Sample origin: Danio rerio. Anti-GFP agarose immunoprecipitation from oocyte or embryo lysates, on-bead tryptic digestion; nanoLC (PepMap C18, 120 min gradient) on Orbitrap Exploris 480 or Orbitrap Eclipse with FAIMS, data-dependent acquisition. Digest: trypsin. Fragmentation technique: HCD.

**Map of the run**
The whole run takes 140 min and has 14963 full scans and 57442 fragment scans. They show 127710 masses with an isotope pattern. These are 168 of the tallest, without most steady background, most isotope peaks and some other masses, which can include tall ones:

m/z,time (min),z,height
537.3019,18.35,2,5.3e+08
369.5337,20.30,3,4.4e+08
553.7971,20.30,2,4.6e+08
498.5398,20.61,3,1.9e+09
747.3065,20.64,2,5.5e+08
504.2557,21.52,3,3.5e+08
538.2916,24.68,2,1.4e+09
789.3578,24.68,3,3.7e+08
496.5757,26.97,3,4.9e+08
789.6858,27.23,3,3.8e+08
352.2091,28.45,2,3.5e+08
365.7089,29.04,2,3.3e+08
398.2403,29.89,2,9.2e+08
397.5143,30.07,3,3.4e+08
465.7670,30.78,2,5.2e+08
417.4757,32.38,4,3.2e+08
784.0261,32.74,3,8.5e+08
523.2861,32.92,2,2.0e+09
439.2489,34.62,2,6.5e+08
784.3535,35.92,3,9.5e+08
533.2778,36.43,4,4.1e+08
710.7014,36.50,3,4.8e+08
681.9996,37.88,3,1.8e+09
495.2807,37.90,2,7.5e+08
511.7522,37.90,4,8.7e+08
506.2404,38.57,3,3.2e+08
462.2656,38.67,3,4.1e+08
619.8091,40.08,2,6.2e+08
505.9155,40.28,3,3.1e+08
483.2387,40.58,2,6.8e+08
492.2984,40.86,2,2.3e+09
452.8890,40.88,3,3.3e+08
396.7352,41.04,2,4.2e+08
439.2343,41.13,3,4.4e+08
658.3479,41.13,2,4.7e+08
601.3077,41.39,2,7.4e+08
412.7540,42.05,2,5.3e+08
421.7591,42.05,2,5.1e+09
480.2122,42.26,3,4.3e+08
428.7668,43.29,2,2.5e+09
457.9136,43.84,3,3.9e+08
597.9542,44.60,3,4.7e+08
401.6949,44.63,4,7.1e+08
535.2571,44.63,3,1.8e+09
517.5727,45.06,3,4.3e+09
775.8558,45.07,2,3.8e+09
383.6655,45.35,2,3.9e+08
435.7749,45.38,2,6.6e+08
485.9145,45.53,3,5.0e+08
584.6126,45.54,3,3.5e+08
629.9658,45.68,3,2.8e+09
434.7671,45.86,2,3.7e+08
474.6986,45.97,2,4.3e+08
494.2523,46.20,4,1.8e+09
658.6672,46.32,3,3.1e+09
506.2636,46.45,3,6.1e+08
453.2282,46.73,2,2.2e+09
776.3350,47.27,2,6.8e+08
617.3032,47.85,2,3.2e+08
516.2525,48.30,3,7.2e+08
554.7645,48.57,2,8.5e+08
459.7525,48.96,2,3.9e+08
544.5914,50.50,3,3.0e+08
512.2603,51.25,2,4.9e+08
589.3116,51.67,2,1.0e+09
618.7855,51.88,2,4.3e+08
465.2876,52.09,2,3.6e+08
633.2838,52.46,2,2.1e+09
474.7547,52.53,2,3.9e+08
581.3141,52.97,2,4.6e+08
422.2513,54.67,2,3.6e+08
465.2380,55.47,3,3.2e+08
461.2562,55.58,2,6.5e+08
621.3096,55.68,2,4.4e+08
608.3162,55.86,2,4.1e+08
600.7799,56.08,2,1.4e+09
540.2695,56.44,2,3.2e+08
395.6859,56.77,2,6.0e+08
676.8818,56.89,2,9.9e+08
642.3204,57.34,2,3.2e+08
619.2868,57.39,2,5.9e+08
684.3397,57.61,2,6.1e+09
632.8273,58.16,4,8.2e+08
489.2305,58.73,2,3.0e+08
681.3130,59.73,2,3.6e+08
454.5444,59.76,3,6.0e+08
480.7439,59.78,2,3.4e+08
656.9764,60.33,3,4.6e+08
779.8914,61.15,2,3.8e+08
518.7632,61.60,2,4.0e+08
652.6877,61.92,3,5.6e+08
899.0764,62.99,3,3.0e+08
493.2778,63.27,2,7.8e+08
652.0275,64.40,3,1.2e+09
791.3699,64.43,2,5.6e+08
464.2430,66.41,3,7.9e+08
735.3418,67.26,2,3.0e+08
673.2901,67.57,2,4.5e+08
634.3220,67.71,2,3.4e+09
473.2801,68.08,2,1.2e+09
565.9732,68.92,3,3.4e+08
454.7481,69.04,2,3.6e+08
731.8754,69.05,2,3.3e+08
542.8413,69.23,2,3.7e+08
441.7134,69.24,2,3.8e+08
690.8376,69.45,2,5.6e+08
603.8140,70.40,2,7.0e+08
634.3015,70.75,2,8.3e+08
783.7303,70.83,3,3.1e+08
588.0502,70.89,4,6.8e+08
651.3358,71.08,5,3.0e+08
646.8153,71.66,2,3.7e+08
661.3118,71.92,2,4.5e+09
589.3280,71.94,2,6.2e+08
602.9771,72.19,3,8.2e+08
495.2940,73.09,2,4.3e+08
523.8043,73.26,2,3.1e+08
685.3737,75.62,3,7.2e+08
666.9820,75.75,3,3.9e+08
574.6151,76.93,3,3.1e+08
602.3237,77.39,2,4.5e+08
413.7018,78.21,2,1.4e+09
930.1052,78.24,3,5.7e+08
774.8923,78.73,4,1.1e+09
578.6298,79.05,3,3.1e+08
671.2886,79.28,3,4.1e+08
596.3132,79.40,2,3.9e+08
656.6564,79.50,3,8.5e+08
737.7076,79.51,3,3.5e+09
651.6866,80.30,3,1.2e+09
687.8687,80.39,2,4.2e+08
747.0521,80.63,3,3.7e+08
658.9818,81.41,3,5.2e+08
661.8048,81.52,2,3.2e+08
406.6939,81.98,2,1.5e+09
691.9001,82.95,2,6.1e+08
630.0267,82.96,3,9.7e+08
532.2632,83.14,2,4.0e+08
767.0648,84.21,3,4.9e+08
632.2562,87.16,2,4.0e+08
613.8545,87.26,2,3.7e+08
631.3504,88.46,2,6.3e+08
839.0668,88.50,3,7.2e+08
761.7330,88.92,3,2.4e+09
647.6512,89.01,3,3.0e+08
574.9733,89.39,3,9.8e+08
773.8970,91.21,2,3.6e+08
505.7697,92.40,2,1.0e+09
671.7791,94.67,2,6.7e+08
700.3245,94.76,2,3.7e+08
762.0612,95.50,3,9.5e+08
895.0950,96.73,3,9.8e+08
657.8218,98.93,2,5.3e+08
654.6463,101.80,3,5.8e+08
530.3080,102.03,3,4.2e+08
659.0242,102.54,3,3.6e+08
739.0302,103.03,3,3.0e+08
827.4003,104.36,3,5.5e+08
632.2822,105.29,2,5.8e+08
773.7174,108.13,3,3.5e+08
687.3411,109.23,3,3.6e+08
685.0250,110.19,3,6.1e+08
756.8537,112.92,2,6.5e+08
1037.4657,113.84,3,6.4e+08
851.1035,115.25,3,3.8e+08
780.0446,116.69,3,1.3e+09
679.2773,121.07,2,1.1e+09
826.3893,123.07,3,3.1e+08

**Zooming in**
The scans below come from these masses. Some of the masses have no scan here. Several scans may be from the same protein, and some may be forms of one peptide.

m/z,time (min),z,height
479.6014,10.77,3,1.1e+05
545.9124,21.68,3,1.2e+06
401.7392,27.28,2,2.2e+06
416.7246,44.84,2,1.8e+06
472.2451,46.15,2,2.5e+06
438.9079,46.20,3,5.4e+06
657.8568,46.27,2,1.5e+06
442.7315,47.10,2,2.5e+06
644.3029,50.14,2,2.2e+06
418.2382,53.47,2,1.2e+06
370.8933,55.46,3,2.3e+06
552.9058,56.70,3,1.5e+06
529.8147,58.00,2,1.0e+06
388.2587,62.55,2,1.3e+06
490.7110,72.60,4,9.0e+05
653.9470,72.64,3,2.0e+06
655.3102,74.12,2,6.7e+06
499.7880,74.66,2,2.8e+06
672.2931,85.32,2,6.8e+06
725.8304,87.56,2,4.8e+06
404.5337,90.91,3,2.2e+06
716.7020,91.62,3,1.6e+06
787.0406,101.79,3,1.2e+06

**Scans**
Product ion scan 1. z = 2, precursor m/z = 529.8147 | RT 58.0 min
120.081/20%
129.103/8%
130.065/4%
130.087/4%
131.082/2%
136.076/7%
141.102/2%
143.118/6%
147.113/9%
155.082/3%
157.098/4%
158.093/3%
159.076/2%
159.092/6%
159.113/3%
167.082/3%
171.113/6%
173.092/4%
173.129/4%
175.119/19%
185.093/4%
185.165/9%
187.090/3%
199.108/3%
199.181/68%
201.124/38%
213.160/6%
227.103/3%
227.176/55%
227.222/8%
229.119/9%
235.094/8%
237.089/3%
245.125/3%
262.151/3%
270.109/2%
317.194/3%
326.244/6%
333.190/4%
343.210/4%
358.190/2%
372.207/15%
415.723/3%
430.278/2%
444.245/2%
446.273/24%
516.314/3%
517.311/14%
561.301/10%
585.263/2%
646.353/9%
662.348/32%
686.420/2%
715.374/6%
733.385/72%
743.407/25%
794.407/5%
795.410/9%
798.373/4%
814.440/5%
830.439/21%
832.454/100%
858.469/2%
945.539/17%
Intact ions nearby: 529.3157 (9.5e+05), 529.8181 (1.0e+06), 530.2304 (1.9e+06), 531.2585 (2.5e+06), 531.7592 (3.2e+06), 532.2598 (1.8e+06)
Assigned peaks: y1 = 175.119, y2 = 262.151, y3 = 333.190, y4 = 446.273, y5 = 561.301, y6 = 662.348, y7 = 733.385, y8 = 832.454, y9 = 945.539, b2 = 227.176, b3 = 326.244, y1-NH3 = 158.093, y2-NH3 = 245.125, y7-H2O = 715.374, y7-H2O++ = 358.190, y8-H2O = 814.440, a2 = 199.181, internal-AS-CO = 131.082, internal-VA-CO = 143.118, internal-AT-H2O = 155.082, internal-AS = 159.076, internal-VA = 171.113, internal-AT = 173.092, internal-LV-CO = 185.165, internal-DL-CO = 201.124, internal-LV = 213.160, internal-DL = 229.119
Candidates, best first:
1) ILVATDLASR (confidence 0.99)
From: RNA helicase (ddx43, B8A609)

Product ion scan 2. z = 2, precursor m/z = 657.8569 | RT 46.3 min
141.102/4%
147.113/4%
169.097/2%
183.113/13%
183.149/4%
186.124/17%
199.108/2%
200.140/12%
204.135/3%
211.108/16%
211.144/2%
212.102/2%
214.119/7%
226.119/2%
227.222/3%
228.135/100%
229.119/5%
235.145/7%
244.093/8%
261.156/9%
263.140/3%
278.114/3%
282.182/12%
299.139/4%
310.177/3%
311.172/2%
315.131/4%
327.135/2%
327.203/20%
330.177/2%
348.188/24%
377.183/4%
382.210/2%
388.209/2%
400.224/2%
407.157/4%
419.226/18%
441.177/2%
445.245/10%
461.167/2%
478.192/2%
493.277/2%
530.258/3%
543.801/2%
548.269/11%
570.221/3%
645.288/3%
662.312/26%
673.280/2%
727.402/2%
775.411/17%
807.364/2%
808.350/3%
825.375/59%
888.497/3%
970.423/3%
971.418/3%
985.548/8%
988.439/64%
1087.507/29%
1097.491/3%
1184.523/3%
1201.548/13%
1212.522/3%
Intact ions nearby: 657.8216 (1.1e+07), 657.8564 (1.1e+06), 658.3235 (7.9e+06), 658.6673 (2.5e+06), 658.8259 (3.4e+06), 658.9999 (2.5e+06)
Assigned peaks: y1 = 147.113, y2 = 310.177, y6 = 775.411, y6++ = 388.209, y7 = 888.497, y8 = 985.548, y8++ = 493.277, y9++ = 543.801, b2 = 229.119, b2-H2O = 211.108
Candidates, best first:
1) LDTPLPDRPYK (confidence 0.90)
From: Cytochrome c oxidase subunit 4 (cox4i2, Q6PBL1)
Probably mixed in: INVYYNEASGGK, charge 2, m/z 657.82; its peaks: y2 = 204.135, b2 = 228.135, y3 = 261.156, b3 = 327.203, y4 = 348.188, y5 = 419.226, y6 = 548.269, y7 = 662.312, y8 = 825.375, y9 = 988.439, y10 = 1087.507, y11 = 1201.548

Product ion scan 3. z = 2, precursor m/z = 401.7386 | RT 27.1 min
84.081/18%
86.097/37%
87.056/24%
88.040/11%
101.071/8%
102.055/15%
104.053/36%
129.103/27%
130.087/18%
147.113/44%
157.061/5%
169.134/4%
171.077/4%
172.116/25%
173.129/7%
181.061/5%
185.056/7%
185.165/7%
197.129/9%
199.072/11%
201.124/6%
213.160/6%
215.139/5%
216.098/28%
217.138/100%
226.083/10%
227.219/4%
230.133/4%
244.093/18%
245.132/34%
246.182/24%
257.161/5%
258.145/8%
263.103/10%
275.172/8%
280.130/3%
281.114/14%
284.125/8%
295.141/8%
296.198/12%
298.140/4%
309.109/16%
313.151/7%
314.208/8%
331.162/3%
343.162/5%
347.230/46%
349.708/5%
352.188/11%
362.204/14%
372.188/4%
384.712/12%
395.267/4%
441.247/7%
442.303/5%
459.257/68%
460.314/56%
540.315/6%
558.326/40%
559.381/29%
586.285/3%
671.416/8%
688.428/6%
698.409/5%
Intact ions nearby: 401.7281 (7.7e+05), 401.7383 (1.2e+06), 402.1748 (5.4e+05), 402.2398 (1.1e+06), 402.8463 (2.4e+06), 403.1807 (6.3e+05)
Assigned peaks: y1 = 147.113, y2 = 246.182, y3 = 347.230, y4 = 460.314, y5 = 559.381, y6 = 688.428, b2 = 244.093, b3 = 343.162, y1-H2O = 129.103, y1-NH3 = 130.087, y4-H2O = 442.303, b2-H2O = 226.083, a1 = 87.056, a2 = 216.098, internal-VIT-H2O = 296.198, internal-VIT = 314.208, immonium K-NH3 = 84.081, immonium L/I = 86.097, immonium E = 102.055
Candidates, best first:
1) NEVITVK (confidence 0.80)
2) QDVTLVK (confidence 0.20)
More than one peptide fits the precursor and some of the fragments.
From: Dihydrolipoyllysine-residue succinyltransferase component of 2-oxoglutarate dehydrogenase complex, mitochondrial (dlst, Q7ZVL3), if the peptide is right

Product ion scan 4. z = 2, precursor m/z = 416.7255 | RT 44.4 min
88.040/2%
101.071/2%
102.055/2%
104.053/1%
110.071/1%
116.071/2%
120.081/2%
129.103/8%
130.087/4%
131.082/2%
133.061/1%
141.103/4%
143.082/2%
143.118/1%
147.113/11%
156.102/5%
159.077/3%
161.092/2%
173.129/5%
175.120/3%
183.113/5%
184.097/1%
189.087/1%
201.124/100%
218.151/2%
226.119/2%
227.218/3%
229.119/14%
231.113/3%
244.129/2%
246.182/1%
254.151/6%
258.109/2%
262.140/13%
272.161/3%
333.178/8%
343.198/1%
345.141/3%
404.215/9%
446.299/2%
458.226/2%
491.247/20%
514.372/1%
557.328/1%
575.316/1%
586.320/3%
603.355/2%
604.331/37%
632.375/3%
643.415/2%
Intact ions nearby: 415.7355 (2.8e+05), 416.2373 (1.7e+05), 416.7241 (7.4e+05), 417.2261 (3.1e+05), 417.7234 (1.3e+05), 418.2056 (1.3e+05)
Assigned peaks: y1 = 147.113, y2 = 262.140, y3 = 333.178, y4 = 404.215, y5 = 491.247, y6 = 604.331, b2 = 229.119, y1-H2O = 129.103, y1-NH3 = 130.087, y2-H2O = 244.129, y6-H2O = 586.320, a1 = 88.040, a2 = 201.124, internal-SA-CO = 131.082, internal-AA = 143.082, internal-SA = 159.077, internal-LSA-H2O = 254.151, internal-AAD = 258.109, internal-LSA = 272.161, internal-LSAA = 343.198, internal-SAAD = 345.141
Candidates, best first:
1) DILSAADK (confidence 0.98)
From: Cytochrome c oxidase subunit 4 (cox4i2, Q6PBL1)

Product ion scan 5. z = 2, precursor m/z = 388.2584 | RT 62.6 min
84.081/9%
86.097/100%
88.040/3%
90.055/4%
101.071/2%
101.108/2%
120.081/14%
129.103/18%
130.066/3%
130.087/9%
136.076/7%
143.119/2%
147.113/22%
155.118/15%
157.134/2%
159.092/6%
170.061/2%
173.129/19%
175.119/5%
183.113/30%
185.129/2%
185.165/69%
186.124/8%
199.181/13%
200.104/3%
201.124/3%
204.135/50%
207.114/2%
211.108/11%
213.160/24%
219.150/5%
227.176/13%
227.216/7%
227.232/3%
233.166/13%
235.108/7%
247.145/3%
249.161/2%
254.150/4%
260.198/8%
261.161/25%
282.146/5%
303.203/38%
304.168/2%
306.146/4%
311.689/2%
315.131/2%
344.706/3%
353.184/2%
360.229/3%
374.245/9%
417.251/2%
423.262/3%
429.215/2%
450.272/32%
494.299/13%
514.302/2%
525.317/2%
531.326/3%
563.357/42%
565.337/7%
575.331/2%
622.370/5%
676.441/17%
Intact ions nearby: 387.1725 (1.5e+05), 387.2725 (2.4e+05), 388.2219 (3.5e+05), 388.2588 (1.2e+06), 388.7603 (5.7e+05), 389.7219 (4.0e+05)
Assigned peaks: y1 = 147.113, y2 = 204.135, y3 = 303.203, y4 = 450.272, y5 = 563.357, y6 = 676.441, b2 = 213.160, y1-H2O = 129.103, y1-NH3 = 130.087, y2-H2O = 186.124, a2 = 185.165, internal-LI-CO = 199.181, internal-FV-CO = 219.150, internal-LI = 227.176, internal-IF-CO = 233.166, internal-FV = 247.145, internal-IF = 261.161, internal-FVG = 304.168, internal-IFV = 360.229, internal-LIF = 374.245, internal-IFVG = 417.251, immonium K-NH3 = 84.081, immonium L/I = 86.097, immonium K = 101.108, immonium F = 120.081
Candidates, best first:
1) VLIFVGK (confidence 0.99)
From: RNA helicase (ddx43, B8A609)

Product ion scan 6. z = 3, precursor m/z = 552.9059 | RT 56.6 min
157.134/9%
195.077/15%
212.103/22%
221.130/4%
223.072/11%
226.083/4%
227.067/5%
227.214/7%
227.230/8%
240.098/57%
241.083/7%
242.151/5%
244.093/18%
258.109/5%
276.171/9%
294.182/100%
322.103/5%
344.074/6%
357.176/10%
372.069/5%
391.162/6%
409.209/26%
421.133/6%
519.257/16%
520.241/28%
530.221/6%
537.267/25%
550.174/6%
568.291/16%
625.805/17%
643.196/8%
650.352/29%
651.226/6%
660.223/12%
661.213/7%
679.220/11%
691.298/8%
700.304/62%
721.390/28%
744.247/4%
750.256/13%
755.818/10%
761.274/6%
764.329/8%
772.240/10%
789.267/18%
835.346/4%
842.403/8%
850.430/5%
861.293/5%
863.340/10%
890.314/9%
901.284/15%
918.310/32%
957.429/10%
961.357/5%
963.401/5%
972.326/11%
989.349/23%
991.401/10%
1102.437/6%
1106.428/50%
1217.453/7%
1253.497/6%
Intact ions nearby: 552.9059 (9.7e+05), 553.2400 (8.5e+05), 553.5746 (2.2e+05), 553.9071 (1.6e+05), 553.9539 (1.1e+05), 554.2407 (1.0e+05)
Assigned peaks: y2 = 294.182, y3 = 409.209, y4 = 537.267, y5 = 650.352, y6 = 721.390, y7 = 850.430, y9++ = 568.291, y10++ = 625.805, y11++ = 700.304, y12++ = 764.329, b2 = 258.109, y2-H2O = 276.171, y4-H2O = 519.257, y4-NH3 = 520.241, y11-H2O++ = 691.298, y12-NH3++ = 755.818, b2-H2O = 240.098, b2-NH3 = 241.083, b5-H2O = 660.223, b5-NH3 = 661.213, b6-H2O = 789.267, b7-H2O = 918.310, b8-H2O = 989.349, b9-H2O = 1102.437, internal-LQ = 242.151, internal-QD = 244.093, internal-LQD = 357.176, internal-QDF = 391.162, internal-C[+45.9877]DR = 421.133, internal-DREE = 530.221, internal-C[+45.9877]DRE = 550.174
Candidates, best first:
1) EQC[+45.9877]DREEALQDFK (confidence 0.90)
From: RNA helicase (ddx43, B8A609)

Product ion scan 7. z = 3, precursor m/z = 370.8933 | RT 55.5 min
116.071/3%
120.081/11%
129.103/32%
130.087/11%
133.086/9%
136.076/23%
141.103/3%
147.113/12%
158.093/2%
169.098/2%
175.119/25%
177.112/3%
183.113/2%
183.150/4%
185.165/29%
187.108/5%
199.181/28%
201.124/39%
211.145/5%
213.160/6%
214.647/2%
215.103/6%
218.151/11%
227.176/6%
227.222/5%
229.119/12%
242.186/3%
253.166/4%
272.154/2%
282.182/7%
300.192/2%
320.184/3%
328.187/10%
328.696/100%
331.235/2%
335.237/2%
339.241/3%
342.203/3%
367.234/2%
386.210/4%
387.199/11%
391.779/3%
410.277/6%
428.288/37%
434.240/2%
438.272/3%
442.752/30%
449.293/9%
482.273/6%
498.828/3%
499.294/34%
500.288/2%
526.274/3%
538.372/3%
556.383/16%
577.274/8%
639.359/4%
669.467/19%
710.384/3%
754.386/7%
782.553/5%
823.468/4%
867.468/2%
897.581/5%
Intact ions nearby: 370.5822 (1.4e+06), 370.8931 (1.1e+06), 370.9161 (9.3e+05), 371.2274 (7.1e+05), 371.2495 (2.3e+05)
Assigned peaks: y1 = 175.119, y3 = 387.199, y4++ = 272.154, y5++ = 328.696, y6++ = 386.210, y7++ = 442.752, y8++ = 499.294, b2 = 227.176, y1-NH3 = 158.093, y4-NH3 = 526.274, y5-NH3 = 639.359, y5-NH3++ = 320.184, y6-NH3 = 754.386, y7-NH3 = 867.468, y7-NH3++ = 434.240, a2 = 199.181, internal-ILD = 342.203, internal-DIRP = 482.273
Candidates, best first:
1) IILDIRPDR (confidence 0.99)
From: RNA helicase (ddx43, B8A609)
Probably mixed in: LVDIIKPLAK, charge 3, m/z 370.58; its peaks: y1 = 147.113, b2 = 213.160, y2 = 218.151, b3 = 328.187, y3 = 331.235, y4 = 428.288, y5 = 556.383, y6 = 669.467, y7 = 782.553, y8 = 897.581

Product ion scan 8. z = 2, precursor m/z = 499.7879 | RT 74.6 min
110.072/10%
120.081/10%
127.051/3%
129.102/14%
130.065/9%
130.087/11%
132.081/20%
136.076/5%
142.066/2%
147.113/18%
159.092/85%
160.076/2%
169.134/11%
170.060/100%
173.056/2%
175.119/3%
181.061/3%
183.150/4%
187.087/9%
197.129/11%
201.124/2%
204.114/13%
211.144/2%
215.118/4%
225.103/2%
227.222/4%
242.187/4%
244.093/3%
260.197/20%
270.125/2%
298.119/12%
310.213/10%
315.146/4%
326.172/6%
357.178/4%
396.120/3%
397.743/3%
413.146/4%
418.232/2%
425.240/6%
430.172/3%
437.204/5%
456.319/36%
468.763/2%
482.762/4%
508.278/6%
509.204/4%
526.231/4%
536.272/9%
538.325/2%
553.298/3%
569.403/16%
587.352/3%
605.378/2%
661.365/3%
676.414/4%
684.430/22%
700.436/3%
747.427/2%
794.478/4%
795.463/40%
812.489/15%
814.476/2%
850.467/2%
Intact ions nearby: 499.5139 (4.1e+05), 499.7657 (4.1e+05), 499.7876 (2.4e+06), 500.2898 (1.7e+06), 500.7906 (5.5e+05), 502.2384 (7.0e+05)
Assigned peaks: y1 = 147.113, y2 = 260.197, y4 = 456.319, y5 = 569.403, y6 = 684.430, y7 = 812.489, b2 = 315.146, b3 = 430.172, y1-H2O = 129.102, y1-NH3 = 130.087, y2-H2O = 242.187, y7-H2O = 794.478, y7-NH3 = 795.463, y7-H2O++ = 397.743, b2-NH3 = 298.119, b3-NH3 = 413.146, b4-NH3 = 526.231, internal-PV-CO = 169.134, internal-LP-CO = 183.150, internal-PV = 197.129, internal-LP = 211.144, internal-QD = 244.093, internal-LPV = 310.213, internal-DLP = 326.172, internal-QDL = 357.178, internal-DLPV = 425.240, immonium W = 159.092
Candidates, best first:
1) WQDLPVLK (confidence 0.99)
From: RNA helicase (ddx43, B8A609)

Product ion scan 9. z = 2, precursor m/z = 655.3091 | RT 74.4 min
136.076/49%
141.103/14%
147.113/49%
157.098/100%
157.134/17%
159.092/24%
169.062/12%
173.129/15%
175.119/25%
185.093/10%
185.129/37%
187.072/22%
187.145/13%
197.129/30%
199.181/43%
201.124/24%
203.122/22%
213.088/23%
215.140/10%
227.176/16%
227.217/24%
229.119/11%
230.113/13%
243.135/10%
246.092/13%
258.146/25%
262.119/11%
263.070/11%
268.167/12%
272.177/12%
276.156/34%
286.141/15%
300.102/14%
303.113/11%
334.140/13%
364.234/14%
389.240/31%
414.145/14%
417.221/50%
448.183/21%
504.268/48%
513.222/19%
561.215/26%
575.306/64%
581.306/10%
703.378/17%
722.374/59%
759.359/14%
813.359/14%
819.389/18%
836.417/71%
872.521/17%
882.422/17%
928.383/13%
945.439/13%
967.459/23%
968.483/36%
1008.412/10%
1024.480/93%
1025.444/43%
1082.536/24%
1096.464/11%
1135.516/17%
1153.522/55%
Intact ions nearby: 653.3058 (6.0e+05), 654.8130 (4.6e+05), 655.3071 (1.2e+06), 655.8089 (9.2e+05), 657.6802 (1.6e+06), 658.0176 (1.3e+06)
Assigned peaks: y1 = 147.113, y2 = 276.156, y3 = 389.240, y4 = 504.268, y5 = 575.306, y6 = 722.374, y7 = 836.417, y8 = 967.459, y9 = 1024.480, y10 = 1153.522, b2 = 157.098, b3 = 286.141, y7-NH3 = 819.389, y10-H2O = 1135.516, a3 = 258.146, internal-EG-H2O = 169.062, internal-EG = 187.072, internal-VE-CO = 201.124, internal-IE-CO = 215.140, internal-VE = 229.119, internal-IE = 243.135, internal-MN = 246.092, internal-NF = 262.119, internal-GMN = 303.113, internal-FAD = 334.140, internal-NFAD = 448.183
Candidates, best first:
1) GVEGMNFADIEK (confidence 0.99)
From: Dihydrolipoyllysine-residue succinyltransferase component of 2-oxoglutarate dehydrogenase complex, mitochondrial (dlst, Q7ZVL3)

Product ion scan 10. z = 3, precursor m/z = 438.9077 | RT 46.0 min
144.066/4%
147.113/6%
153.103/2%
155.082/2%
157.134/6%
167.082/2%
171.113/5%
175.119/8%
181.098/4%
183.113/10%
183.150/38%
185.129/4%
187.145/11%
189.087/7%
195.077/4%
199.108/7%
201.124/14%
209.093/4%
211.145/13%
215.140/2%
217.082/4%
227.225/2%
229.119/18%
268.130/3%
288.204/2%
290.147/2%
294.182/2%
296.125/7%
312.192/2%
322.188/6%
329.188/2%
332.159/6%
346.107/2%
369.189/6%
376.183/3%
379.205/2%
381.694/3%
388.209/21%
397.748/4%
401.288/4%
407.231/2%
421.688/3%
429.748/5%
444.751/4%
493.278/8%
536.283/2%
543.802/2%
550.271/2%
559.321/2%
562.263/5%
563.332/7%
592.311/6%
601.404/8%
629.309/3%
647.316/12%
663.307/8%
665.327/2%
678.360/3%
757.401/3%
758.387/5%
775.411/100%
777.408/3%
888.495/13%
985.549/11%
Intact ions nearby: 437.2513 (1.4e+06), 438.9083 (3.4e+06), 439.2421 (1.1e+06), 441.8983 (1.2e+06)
Same neutral mass as scan 2, at another charge and at about the same time. Shared peaks include scan 2's b2, y1, y6, y6++, y7, y8, y8++ and y9++.
Assigned peaks: y1 = 147.113, y3 = 407.231, y4 = 563.332, y5 = 678.360, y6 = 775.411, y6++ = 388.209, y7 = 888.495, y7++ = 444.751, y8 = 985.549, y8++ = 493.278, y8+++ = 329.188, y9++ = 543.802, b2 = 229.119, y6-H2O = 757.401, y6-NH3 = 758.387, y6-H2O++ = 379.205, y10-H2O++ = 592.311, a2 = 201.124, internal-TP-CO = 171.113, internal-TP-H2O = 181.098, internal-PL-CO = 183.150, internal-DT-CO = 189.087, internal-TP = 199.108, internal-PL = 211.145, internal-DT = 217.082, internal-TPL-H2O = 294.182, internal-TPL = 312.192, internal-PDR = 369.189, internal-PDRPY = 629.309
Candidates, best first:
1) LDTPLPDRPYK (confidence 0.99)
From: Cytochrome c oxidase subunit 4 (cox4i2, Q6PBL1)

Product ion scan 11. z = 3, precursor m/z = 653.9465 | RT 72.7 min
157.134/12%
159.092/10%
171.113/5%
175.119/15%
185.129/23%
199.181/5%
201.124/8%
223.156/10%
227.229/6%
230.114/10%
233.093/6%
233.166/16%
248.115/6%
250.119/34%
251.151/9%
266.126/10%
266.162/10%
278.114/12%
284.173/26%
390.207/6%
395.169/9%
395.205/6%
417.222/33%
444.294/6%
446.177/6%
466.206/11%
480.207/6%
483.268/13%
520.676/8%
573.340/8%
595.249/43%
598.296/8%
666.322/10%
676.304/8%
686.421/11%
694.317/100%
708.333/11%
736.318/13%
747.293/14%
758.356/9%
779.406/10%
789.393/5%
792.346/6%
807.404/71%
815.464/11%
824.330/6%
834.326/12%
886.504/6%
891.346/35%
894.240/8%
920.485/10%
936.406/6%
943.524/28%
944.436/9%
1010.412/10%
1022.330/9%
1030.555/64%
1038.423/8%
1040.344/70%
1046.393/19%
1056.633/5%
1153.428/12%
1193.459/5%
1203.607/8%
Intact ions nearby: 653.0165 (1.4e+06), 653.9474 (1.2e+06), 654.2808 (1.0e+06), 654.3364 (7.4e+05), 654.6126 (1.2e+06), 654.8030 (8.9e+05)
Assigned peaks: y2 = 284.173, y4 = 483.268, y5 = 598.296, y6 = 747.293, y7 = 834.326, y8 = 891.346, y8++ = 446.177, y9 = 1040.344, y9++ = 520.676, y10 = 1153.428, b3 = 266.126, b4 = 395.169, b5 = 466.206, b6 = 595.249, b7 = 694.317, b8 = 807.404, b9 = 920.485, y2-H2O = 266.162, y3-NH3 = 395.205, y9-H2O = 1022.330, b3-H2O = 248.115, b7-H2O = 676.304, b8-H2O = 789.393, a7 = 666.322, a8 = 779.406
Candidates, best first:
1) GAHEAEVLIC[+45.9877]GSC[+45.9877]DAQHK (confidence 0.90)
From: RNA helicase (ddx43, B8A609)
Probably mixed in: NYSGAELEGLVR, charge 2, m/z 654.34; its peaks: y1 = 175.119, b2 = 278.114, y4 = 444.294, y5 = 573.340, y6 = 686.421, y7 = 815.464, y8 = 886.504, y9 = 943.524, y10 = 1030.555

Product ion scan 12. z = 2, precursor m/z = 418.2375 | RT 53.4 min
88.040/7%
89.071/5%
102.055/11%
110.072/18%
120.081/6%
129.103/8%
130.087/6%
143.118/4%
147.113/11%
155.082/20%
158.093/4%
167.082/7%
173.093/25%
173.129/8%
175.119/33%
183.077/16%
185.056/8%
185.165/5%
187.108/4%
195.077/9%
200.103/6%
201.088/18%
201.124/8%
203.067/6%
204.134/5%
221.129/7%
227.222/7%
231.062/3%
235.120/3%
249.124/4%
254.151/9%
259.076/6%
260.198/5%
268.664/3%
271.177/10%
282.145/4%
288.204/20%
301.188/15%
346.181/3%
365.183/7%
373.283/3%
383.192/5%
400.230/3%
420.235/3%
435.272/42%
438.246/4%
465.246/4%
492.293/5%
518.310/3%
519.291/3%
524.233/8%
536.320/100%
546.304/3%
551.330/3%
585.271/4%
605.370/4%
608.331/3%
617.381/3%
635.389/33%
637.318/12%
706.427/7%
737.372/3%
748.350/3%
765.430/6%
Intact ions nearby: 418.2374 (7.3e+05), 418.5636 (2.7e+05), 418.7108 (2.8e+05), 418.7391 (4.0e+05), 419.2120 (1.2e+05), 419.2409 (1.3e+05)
Assigned peaks: y1 = 175.119, y2 = 288.204, y3 = 435.272, y4 = 536.320, y4++ = 268.664, y5 = 635.389, y6 = 706.427, b2 = 201.088, y1-NH3 = 158.093, y2-NH3 = 271.177, y4-H2O = 518.310, y4-NH3 = 519.291, y5-H2O = 617.381, b2-H2O = 183.077, b3-H2O = 282.145, b4-H2O = 383.192, a1 = 102.055, a2 = 173.093, internal-VT-CO = 173.129, internal-VT = 201.124, internal-TF-CO = 221.129, internal-TF = 249.124, immonium F = 120.081
Candidates, best first:
1) EAVTFLR (confidence 0.98)
From: Dihydrolipoyllysine-residue succinyltransferase component of 2-oxoglutarate dehydrogenase complex, mitochondrial (dlst, Q7ZVL3)

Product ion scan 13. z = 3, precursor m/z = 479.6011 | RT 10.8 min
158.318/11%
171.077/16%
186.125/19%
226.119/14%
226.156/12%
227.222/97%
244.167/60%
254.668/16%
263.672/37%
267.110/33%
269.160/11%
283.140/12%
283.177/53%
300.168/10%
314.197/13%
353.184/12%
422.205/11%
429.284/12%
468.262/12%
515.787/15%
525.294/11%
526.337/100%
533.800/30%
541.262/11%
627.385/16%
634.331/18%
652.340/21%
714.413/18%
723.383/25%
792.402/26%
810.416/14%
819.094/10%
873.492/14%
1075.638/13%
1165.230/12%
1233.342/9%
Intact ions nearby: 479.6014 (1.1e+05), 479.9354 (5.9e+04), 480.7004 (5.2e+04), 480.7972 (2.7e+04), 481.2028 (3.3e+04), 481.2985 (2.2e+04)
Assigned peaks: y2 = 244.167, y4 = 429.284, y5 = 526.337, y5++ = 263.672, y6 = 627.385, y6++ = 314.197, y7 = 714.413, y11++ = 533.800, b5 = 468.262, b7 = 652.340, b8 = 723.383, b9 = 810.416, y2-H2O = 226.156, b5-NH3++ = 226.119, b7-H2O = 634.331, b9-H2O = 792.402, internal-GK = 186.125, internal-PGK = 283.177, internal-GNK = 300.168, internal-PPSA = 353.184, internal-PPSAST = 541.262
Candidates, best first:
1) AGNKPPSASTPGKPK (confidence 0.99)
From: C22orf4-like protein (tbc1d22a, Q6PUR3)

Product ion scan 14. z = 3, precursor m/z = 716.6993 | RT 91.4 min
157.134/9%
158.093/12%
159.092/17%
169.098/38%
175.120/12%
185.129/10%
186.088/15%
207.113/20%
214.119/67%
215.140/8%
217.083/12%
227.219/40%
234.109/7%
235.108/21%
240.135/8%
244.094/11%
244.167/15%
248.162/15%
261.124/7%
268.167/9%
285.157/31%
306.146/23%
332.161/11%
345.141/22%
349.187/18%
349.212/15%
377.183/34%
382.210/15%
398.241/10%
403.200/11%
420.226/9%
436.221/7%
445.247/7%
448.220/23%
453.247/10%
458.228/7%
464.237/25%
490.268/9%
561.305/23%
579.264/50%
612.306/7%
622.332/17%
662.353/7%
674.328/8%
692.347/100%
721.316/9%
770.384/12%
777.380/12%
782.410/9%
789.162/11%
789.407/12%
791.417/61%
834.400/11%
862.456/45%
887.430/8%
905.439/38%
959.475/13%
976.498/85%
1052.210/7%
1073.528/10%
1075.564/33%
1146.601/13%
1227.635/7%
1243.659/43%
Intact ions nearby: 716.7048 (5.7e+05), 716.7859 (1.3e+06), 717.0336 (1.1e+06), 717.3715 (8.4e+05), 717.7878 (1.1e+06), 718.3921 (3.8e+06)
Assigned peaks: y2 = 248.162, y3 = 349.212, y4 = 464.237, y5 = 579.264, y6 = 692.347, y7 = 791.417, y8 = 862.456, y9 = 976.498, y10 = 1075.564, y11 = 1146.601, y12 = 1243.659, y12++ = 622.332, b3 = 214.119, b4 = 377.183, b5 = 448.220, b6 = 561.305, b7 = 662.353, b8 = 777.380, b9 = 905.439, b11 = 1073.528, y9-NH3 = 959.475, b9-H2O = 887.430, a4 = 349.187, a5 = 420.226, internal-AL-CO = 157.134, internal-NA-CO = 158.093, internal-PA = 169.098, internal-AL = 185.129, internal-NA = 186.088, internal-AY-CO = 207.113, internal-LT = 215.140, internal-TD = 217.083, internal-AY = 235.108, internal-DQ = 244.094, internal-PAV = 268.167, internal-AVN = 285.157, internal-AAY = 306.146, internal-TDQ = 345.141, internal-PAVN = 382.210, internal-NAVI = 398.241, internal-PAVNA = 453.247, internal-LTDQ = 458.228
Candidates, best first:
1) AAAYALTDQPAVNAVIDDTTK (confidence 0.99)
From: Dihydrolipoyllysine-residue succinyltransferase component of 2-oxoglutarate dehydrogenase complex, mitochondrial (dlst, Q7ZVL3)

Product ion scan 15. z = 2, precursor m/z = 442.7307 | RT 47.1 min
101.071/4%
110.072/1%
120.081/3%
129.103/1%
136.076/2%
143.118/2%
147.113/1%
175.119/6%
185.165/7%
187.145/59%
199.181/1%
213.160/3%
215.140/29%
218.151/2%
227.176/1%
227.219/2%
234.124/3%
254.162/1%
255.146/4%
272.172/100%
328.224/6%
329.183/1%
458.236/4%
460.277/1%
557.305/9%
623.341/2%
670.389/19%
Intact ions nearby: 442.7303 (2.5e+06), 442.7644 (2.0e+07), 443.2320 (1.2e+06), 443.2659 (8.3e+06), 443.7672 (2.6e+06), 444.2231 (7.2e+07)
Assigned peaks: y1 = 147.113, y2 = 218.151, y4 = 460.277, y5 = 623.341, y1-H2O = 129.103, y3-H2O = 329.183, a2 = 234.124, immonium F = 120.081, immonium Y = 136.076
Candidates, best first:
1) NFYIEAK (confidence 0.90)
From: RNA helicase (ddx43, B8A609)
Probably mixed in: TLLVADPR, charge 2, m/z 442.76; its peaks: y1 = 175.119, b2 = 215.140, y2 = 272.172, b3 = 328.224, y4 = 458.236, y5 = 557.305, y6 = 670.389

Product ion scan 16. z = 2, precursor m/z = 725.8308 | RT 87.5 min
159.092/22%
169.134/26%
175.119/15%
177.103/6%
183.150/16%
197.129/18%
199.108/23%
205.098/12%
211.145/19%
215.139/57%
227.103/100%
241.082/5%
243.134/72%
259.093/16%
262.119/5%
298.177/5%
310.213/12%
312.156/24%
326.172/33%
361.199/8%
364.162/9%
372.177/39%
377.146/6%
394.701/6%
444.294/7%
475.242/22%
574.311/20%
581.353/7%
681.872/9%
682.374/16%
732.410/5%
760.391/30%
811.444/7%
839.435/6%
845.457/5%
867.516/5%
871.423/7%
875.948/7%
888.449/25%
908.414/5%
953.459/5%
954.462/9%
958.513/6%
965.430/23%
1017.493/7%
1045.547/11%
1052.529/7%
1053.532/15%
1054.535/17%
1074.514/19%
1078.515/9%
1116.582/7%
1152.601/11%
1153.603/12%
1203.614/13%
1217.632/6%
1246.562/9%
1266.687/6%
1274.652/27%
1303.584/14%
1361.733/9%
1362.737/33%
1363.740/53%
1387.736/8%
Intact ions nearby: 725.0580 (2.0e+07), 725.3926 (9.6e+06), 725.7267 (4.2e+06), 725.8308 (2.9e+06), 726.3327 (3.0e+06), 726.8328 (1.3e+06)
Assigned peaks: y1 = 175.119, y2 = 361.199, y3 = 475.242, y4 = 574.311, y5 = 760.391, y6 = 888.449, y7 = 1017.493, y8 = 1074.514, y10 = 1246.562, y11 = 1303.584, b2 = 205.098, b3 = 262.119, b4 = 377.146, y6-NH3 = 871.423, a2 = 177.103, immonium W = 159.092
Candidates, best first:
1) FGGDGEQWVNWR (confidence 0.99)
From: RNA helicase (ddx43, B8A609)
Probably mixed in: IEEIPEVPLVVDDKVEGYK, charge 3, m/z 724.39; its peaks: b2 = 243.134, b3 = 372.177, y8 = 953.459, y9 = 1052.529, y12 = 1361.733

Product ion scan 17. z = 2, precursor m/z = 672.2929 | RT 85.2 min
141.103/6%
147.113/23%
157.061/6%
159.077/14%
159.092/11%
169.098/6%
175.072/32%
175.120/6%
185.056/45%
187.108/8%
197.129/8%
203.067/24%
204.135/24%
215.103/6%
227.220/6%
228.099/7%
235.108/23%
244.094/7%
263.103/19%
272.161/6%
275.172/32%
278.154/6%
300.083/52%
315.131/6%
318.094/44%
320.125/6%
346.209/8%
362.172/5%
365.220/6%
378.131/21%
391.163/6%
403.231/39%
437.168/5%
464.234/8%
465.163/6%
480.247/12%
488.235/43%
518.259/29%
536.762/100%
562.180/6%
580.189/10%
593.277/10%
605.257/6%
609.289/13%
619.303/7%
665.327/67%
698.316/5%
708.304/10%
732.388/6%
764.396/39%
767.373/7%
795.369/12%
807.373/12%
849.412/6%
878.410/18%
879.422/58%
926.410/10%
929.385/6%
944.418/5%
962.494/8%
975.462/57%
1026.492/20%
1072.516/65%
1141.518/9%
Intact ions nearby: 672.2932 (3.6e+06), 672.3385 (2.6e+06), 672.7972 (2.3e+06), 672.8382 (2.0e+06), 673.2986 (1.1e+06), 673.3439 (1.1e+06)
Assigned peaks: y1 = 147.113, y2 = 204.135, y3 = 275.172, y4 = 346.209, y5 = 403.231, y6 = 518.259, y7 = 665.327, y8 = 764.396, y9 = 879.422, y10 = 1026.492, y11 = 1141.518, b2 = 203.067, b3 = 318.094, b4 = 465.163, b5 = 580.189, y2-NH3 = 187.108, b2-H2O = 185.056, b3-H2O = 300.083, b5-H2O = 562.180, a2 = 175.072, a4 = 437.168, internal-DV = 215.103, internal-DF-CO = 235.108, internal-DGA = 244.094, internal-DF = 263.103, internal-DGAA = 315.131, internal-FDG = 320.125, internal-FDV = 362.172, internal-DFD = 378.131, internal-FDGA = 391.163
Candidates, best first:
1) DSDFDVFDGAAGK (confidence 0.99)
From: RNA helicase (ddx43, B8A609)
Probably mixed in: SAIPPAVDEWMK, charge 2, m/z 672.34; its peaks: b2 = 159.077, b3 = 272.161, y2 = 278.154, y3 = 464.234, y4 = 593.277, y5 = 708.304, y6 = 807.373, y7 = 878.410, y8 = 975.462, y9 = 1072.516

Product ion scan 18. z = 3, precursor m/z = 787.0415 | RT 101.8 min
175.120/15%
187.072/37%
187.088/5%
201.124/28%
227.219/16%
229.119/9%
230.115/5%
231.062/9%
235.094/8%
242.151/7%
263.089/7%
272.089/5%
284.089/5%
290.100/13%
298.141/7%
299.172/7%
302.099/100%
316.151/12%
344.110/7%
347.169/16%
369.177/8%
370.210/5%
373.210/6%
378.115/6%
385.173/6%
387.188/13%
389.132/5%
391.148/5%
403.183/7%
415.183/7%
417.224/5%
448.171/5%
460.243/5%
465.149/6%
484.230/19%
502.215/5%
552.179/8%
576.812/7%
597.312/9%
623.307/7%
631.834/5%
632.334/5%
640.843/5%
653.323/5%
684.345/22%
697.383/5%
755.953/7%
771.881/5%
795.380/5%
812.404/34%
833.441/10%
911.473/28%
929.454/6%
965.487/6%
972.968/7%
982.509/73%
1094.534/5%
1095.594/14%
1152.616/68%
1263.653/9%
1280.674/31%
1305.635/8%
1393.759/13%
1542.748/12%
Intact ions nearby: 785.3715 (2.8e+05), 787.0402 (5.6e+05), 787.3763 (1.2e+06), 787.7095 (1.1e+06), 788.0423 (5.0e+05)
Assigned peaks: y1 = 175.120, y3 = 347.169, y4 = 484.230, y5 = 597.312, y6 = 684.345, y7 = 812.404, y8 = 911.473, y9 = 982.509, y10 = 1095.594, y11 = 1152.616, y11++ = 576.812, y12 = 1280.674, y12++ = 640.843, y13 = 1393.759, y13++ = 697.383, y14 = 1542.748, y14++ = 771.881, y17++ = 929.454, y18++ = 972.968, b2 = 187.072, b3 = 302.099, b4 = 415.183, b5 = 502.215, y7-NH3 = 795.380, y9-NH3 = 965.487, y12-NH3 = 1263.653, y12-H2O++ = 631.834, y12-NH3++ = 632.334, b3-H2O = 284.089, a4 = 387.188, internal-LS = 201.124, internal-DL = 229.119, internal-DD = 231.062, internal-LC[+45.9877]-CO = 235.094, internal-LQ = 242.151, internal-LC[+45.9877] = 263.089, internal-SSD-H2O = 272.089, internal-SSD = 290.100, internal-DLS-H2O = 298.141, internal-LQG = 299.172, internal-DLS = 316.151, internal-QGIA = 370.210, internal-DLC[+45.9877] = 378.115, internal-C[+45.9877]LQ = 391.148, internal-DLSS = 403.183, internal-C[+45.9877]LQG = 448.171, internal-SDLC[+45.9877] = 465.149
Candidates, best first:
1) ADDLSSDLC[+45.9877]LQGIAVQSLHGDR (confidence 0.90)
From: RNA helicase (ddx43, B8A609)

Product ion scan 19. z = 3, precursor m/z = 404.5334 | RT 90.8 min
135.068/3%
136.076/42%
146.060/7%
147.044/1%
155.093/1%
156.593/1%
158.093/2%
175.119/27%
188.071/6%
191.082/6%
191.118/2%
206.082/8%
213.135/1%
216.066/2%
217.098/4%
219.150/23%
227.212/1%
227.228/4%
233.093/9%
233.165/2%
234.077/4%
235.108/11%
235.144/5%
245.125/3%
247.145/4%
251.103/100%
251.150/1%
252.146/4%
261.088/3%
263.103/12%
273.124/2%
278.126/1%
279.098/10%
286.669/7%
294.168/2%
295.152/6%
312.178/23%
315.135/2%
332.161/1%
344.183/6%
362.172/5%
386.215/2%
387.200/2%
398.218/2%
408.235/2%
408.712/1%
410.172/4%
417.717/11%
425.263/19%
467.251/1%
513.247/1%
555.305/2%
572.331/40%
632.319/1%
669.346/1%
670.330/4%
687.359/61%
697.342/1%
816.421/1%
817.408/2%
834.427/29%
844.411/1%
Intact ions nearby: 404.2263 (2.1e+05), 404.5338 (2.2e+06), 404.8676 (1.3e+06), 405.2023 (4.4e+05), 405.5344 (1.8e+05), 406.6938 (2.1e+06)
Assigned peaks: y1 = 175.119, y2 = 312.178, y2++ = 156.593, y3 = 425.263, y3++ = 213.135, y4 = 572.331, y4++ = 286.669, y5 = 687.359, y5++ = 344.183, y6 = 834.427, y6++ = 417.717, y7++ = 467.251, b2 = 279.098, y1-NH3 = 158.093, y2-H2O = 294.168, y2-NH3 = 295.152, y3-NH3 = 408.235, y4-NH3 = 555.305, y5-H2O = 669.346, y5-NH3 = 670.330, y6-H2O = 816.421, y6-NH3 = 817.408, y6-H2O++ = 408.712, b2-H2O = 261.088, a2 = 251.103, internal-VF-CO = 219.150, internal-FD-CO = 235.108, internal-VF = 247.145, internal-IH = 251.150, internal-FD = 263.103, internal-VFD = 362.172, internal-FIH = 398.218, internal-FDF = 410.172, internal-DFIH = 513.247, immonium Y = 136.076
Candidates, best first:
1) DYVFDFIHR (confidence 0.99)
From: RNA helicase (ddx43, B8A609)

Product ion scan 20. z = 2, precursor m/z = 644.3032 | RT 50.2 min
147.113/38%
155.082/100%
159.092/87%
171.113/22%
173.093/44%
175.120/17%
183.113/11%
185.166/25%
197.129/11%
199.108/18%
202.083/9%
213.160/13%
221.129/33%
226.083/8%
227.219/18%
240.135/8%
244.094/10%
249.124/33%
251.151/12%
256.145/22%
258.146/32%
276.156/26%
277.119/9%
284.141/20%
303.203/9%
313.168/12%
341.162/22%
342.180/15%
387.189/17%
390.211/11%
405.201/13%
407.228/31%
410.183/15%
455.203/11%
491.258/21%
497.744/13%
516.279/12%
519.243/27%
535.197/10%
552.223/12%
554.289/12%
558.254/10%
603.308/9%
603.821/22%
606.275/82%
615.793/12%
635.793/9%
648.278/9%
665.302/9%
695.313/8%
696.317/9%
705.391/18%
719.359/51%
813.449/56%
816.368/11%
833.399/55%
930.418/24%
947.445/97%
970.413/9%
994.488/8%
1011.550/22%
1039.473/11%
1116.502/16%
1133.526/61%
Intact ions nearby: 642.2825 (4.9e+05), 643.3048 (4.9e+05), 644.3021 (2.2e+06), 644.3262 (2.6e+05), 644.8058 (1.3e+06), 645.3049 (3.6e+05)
Assigned peaks: y1 = 147.113, y2 = 276.156, y3 = 405.201, y4 = 519.243, y5 = 606.275, y6 = 719.359, y7 = 833.399, y8 = 947.445, y9 = 1133.526, y10++ = 615.793, b2 = 155.082, b3 = 341.162, b4 = 455.203, y2-H2O = 258.146, y3-H2O = 387.189, y8-NH3 = 930.418, y9-NH3 = 1116.502, b5-NH3 = 552.223, b6-NH3 = 665.302, a3 = 313.168, prec-NH3++ = 635.793, internal-SN = 202.083, internal-NE-H2O = 226.083, internal-NE = 244.094, internal-PW-CO = 256.145, internal-PW = 284.141, internal-NNL = 342.180, immonium W = 159.092
Candidates, best first:
1) GPWNNLSNEEK (confidence 0.99)
From: Cytochrome c oxidase subunit 4 (cox4i2, Q6PBL1)

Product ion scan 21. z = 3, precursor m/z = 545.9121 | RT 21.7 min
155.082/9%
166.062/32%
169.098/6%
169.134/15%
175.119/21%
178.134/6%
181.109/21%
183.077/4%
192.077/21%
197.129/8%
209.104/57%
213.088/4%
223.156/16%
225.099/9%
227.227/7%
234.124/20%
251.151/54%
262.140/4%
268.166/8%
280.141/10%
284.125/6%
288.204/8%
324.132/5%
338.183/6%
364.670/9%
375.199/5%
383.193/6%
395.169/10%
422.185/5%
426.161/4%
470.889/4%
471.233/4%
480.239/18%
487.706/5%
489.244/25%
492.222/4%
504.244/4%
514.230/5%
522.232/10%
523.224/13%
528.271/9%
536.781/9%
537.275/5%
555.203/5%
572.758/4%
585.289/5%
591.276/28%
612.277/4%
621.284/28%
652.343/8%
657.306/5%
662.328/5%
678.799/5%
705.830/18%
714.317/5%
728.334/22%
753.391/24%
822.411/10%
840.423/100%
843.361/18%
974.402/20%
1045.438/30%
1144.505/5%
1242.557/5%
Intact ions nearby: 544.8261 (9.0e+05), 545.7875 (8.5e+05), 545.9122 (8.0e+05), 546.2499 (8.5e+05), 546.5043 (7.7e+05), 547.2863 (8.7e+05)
Assigned peaks: y1 = 175.119, y3 = 375.199, y4 = 504.244, y5 = 591.276, y6 = 728.334, y6++ = 364.670, y7 = 843.361, y7++ = 422.185, y8 = 974.402, y8++ = 487.706, y10 = 1144.505, y10++ = 572.758, y11++ = 621.284, y12++ = 678.799, y13++ = 714.317, y14+++ = 522.232, b2 = 209.104, b3 = 280.141, b4 = 395.169, b5 = 492.222, b7 = 662.328, y11-H2O++ = 612.277, b10-H2O++ = 514.230, a2 = 181.109, internal-PVA = 268.166, internal-ADP = 284.125, internal-HAD = 324.132, internal-ADPV = 383.193
Candidates, best first:
1) AHADPVAMDHSEAER (confidence 0.99)
From: HECT and RLD domain-containing E3 ubiquitin protein ligase 4 (herc4, E7F700)

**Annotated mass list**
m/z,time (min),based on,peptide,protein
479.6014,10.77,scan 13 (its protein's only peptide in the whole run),AGNKPPSASTPGKPK,tbc1d22a (rests on one peptide)
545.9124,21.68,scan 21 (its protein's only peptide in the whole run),AHADPVAMDHSEAER,herc4 (rests on one peptide)
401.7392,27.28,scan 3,NEVITVK (uncertain),"dlst, if the peptide is right"
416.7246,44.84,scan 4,DILSAADK,cox4i2
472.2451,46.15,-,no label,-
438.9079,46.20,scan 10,LDTPLPDRPYK,cox4i2
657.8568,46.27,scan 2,LDTPLPDRPYK,cox4i2
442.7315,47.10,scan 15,NFYIEAK,ddx43
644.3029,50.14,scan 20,GPWNNLSNEEK,cox4i2
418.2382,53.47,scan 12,EAVTFLR,dlst
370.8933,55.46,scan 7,IILDIRPDR,ddx43
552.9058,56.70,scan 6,EQC[+45.9877]DREEALQDFK,ddx43
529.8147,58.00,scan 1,ILVATDLASR,ddx43
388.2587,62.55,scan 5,VLIFVGK,ddx43
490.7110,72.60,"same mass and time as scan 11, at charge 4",GAHEAEVLIC[+45.9877]GSC[+45.9877]DAQHK,ddx43
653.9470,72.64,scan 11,GAHEAEVLIC[+45.9877]GSC[+45.9877]DAQHK,ddx43
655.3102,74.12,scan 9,GVEGMNFADIEK,dlst
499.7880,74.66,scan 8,WQDLPVLK,ddx43
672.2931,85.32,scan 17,DSDFDVFDGAAGK,ddx43
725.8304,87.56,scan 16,FGGDGEQWVNWR,ddx43
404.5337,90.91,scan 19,DYVFDFIHR,ddx43
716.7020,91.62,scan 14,AAAYALTDQPAVNAVIDDTTK,dlst
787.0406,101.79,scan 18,ADDLSSDLC[+45.9877]LQGIAVQSLHGDR,ddx43

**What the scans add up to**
- Scans 1, 5, 6, 7, 8, 11, 15, 16, 17, 18 and 19: 11 peptides of RNA helicase (ddx43, B8A609). These scans cover residues 51-62, 65-77, 139-156, 224-231, 233-239, 449-457, 511-519, 526-532, 536-570 and 576-585 of its 719 residues.
- Scans 2, 4, 10 and 20: 3 peptides of Cytochrome c oxidase subunit 4 (cox4i2, Q6PBL1). These scans cover residues 51-69 and 77-87 of its 177 residues.
- Scans 9, 12 and 14: 3 peptides of Dihydrolipoyllysine-residue succinyltransferase component of 2-oxoglutarate dehydrogenase complex, mitochondrial (dlst, Q7ZVL3). These scans cover residues 292-312, 339-350 and 436-442 of its 458 residues. Scan 3 may belong here too.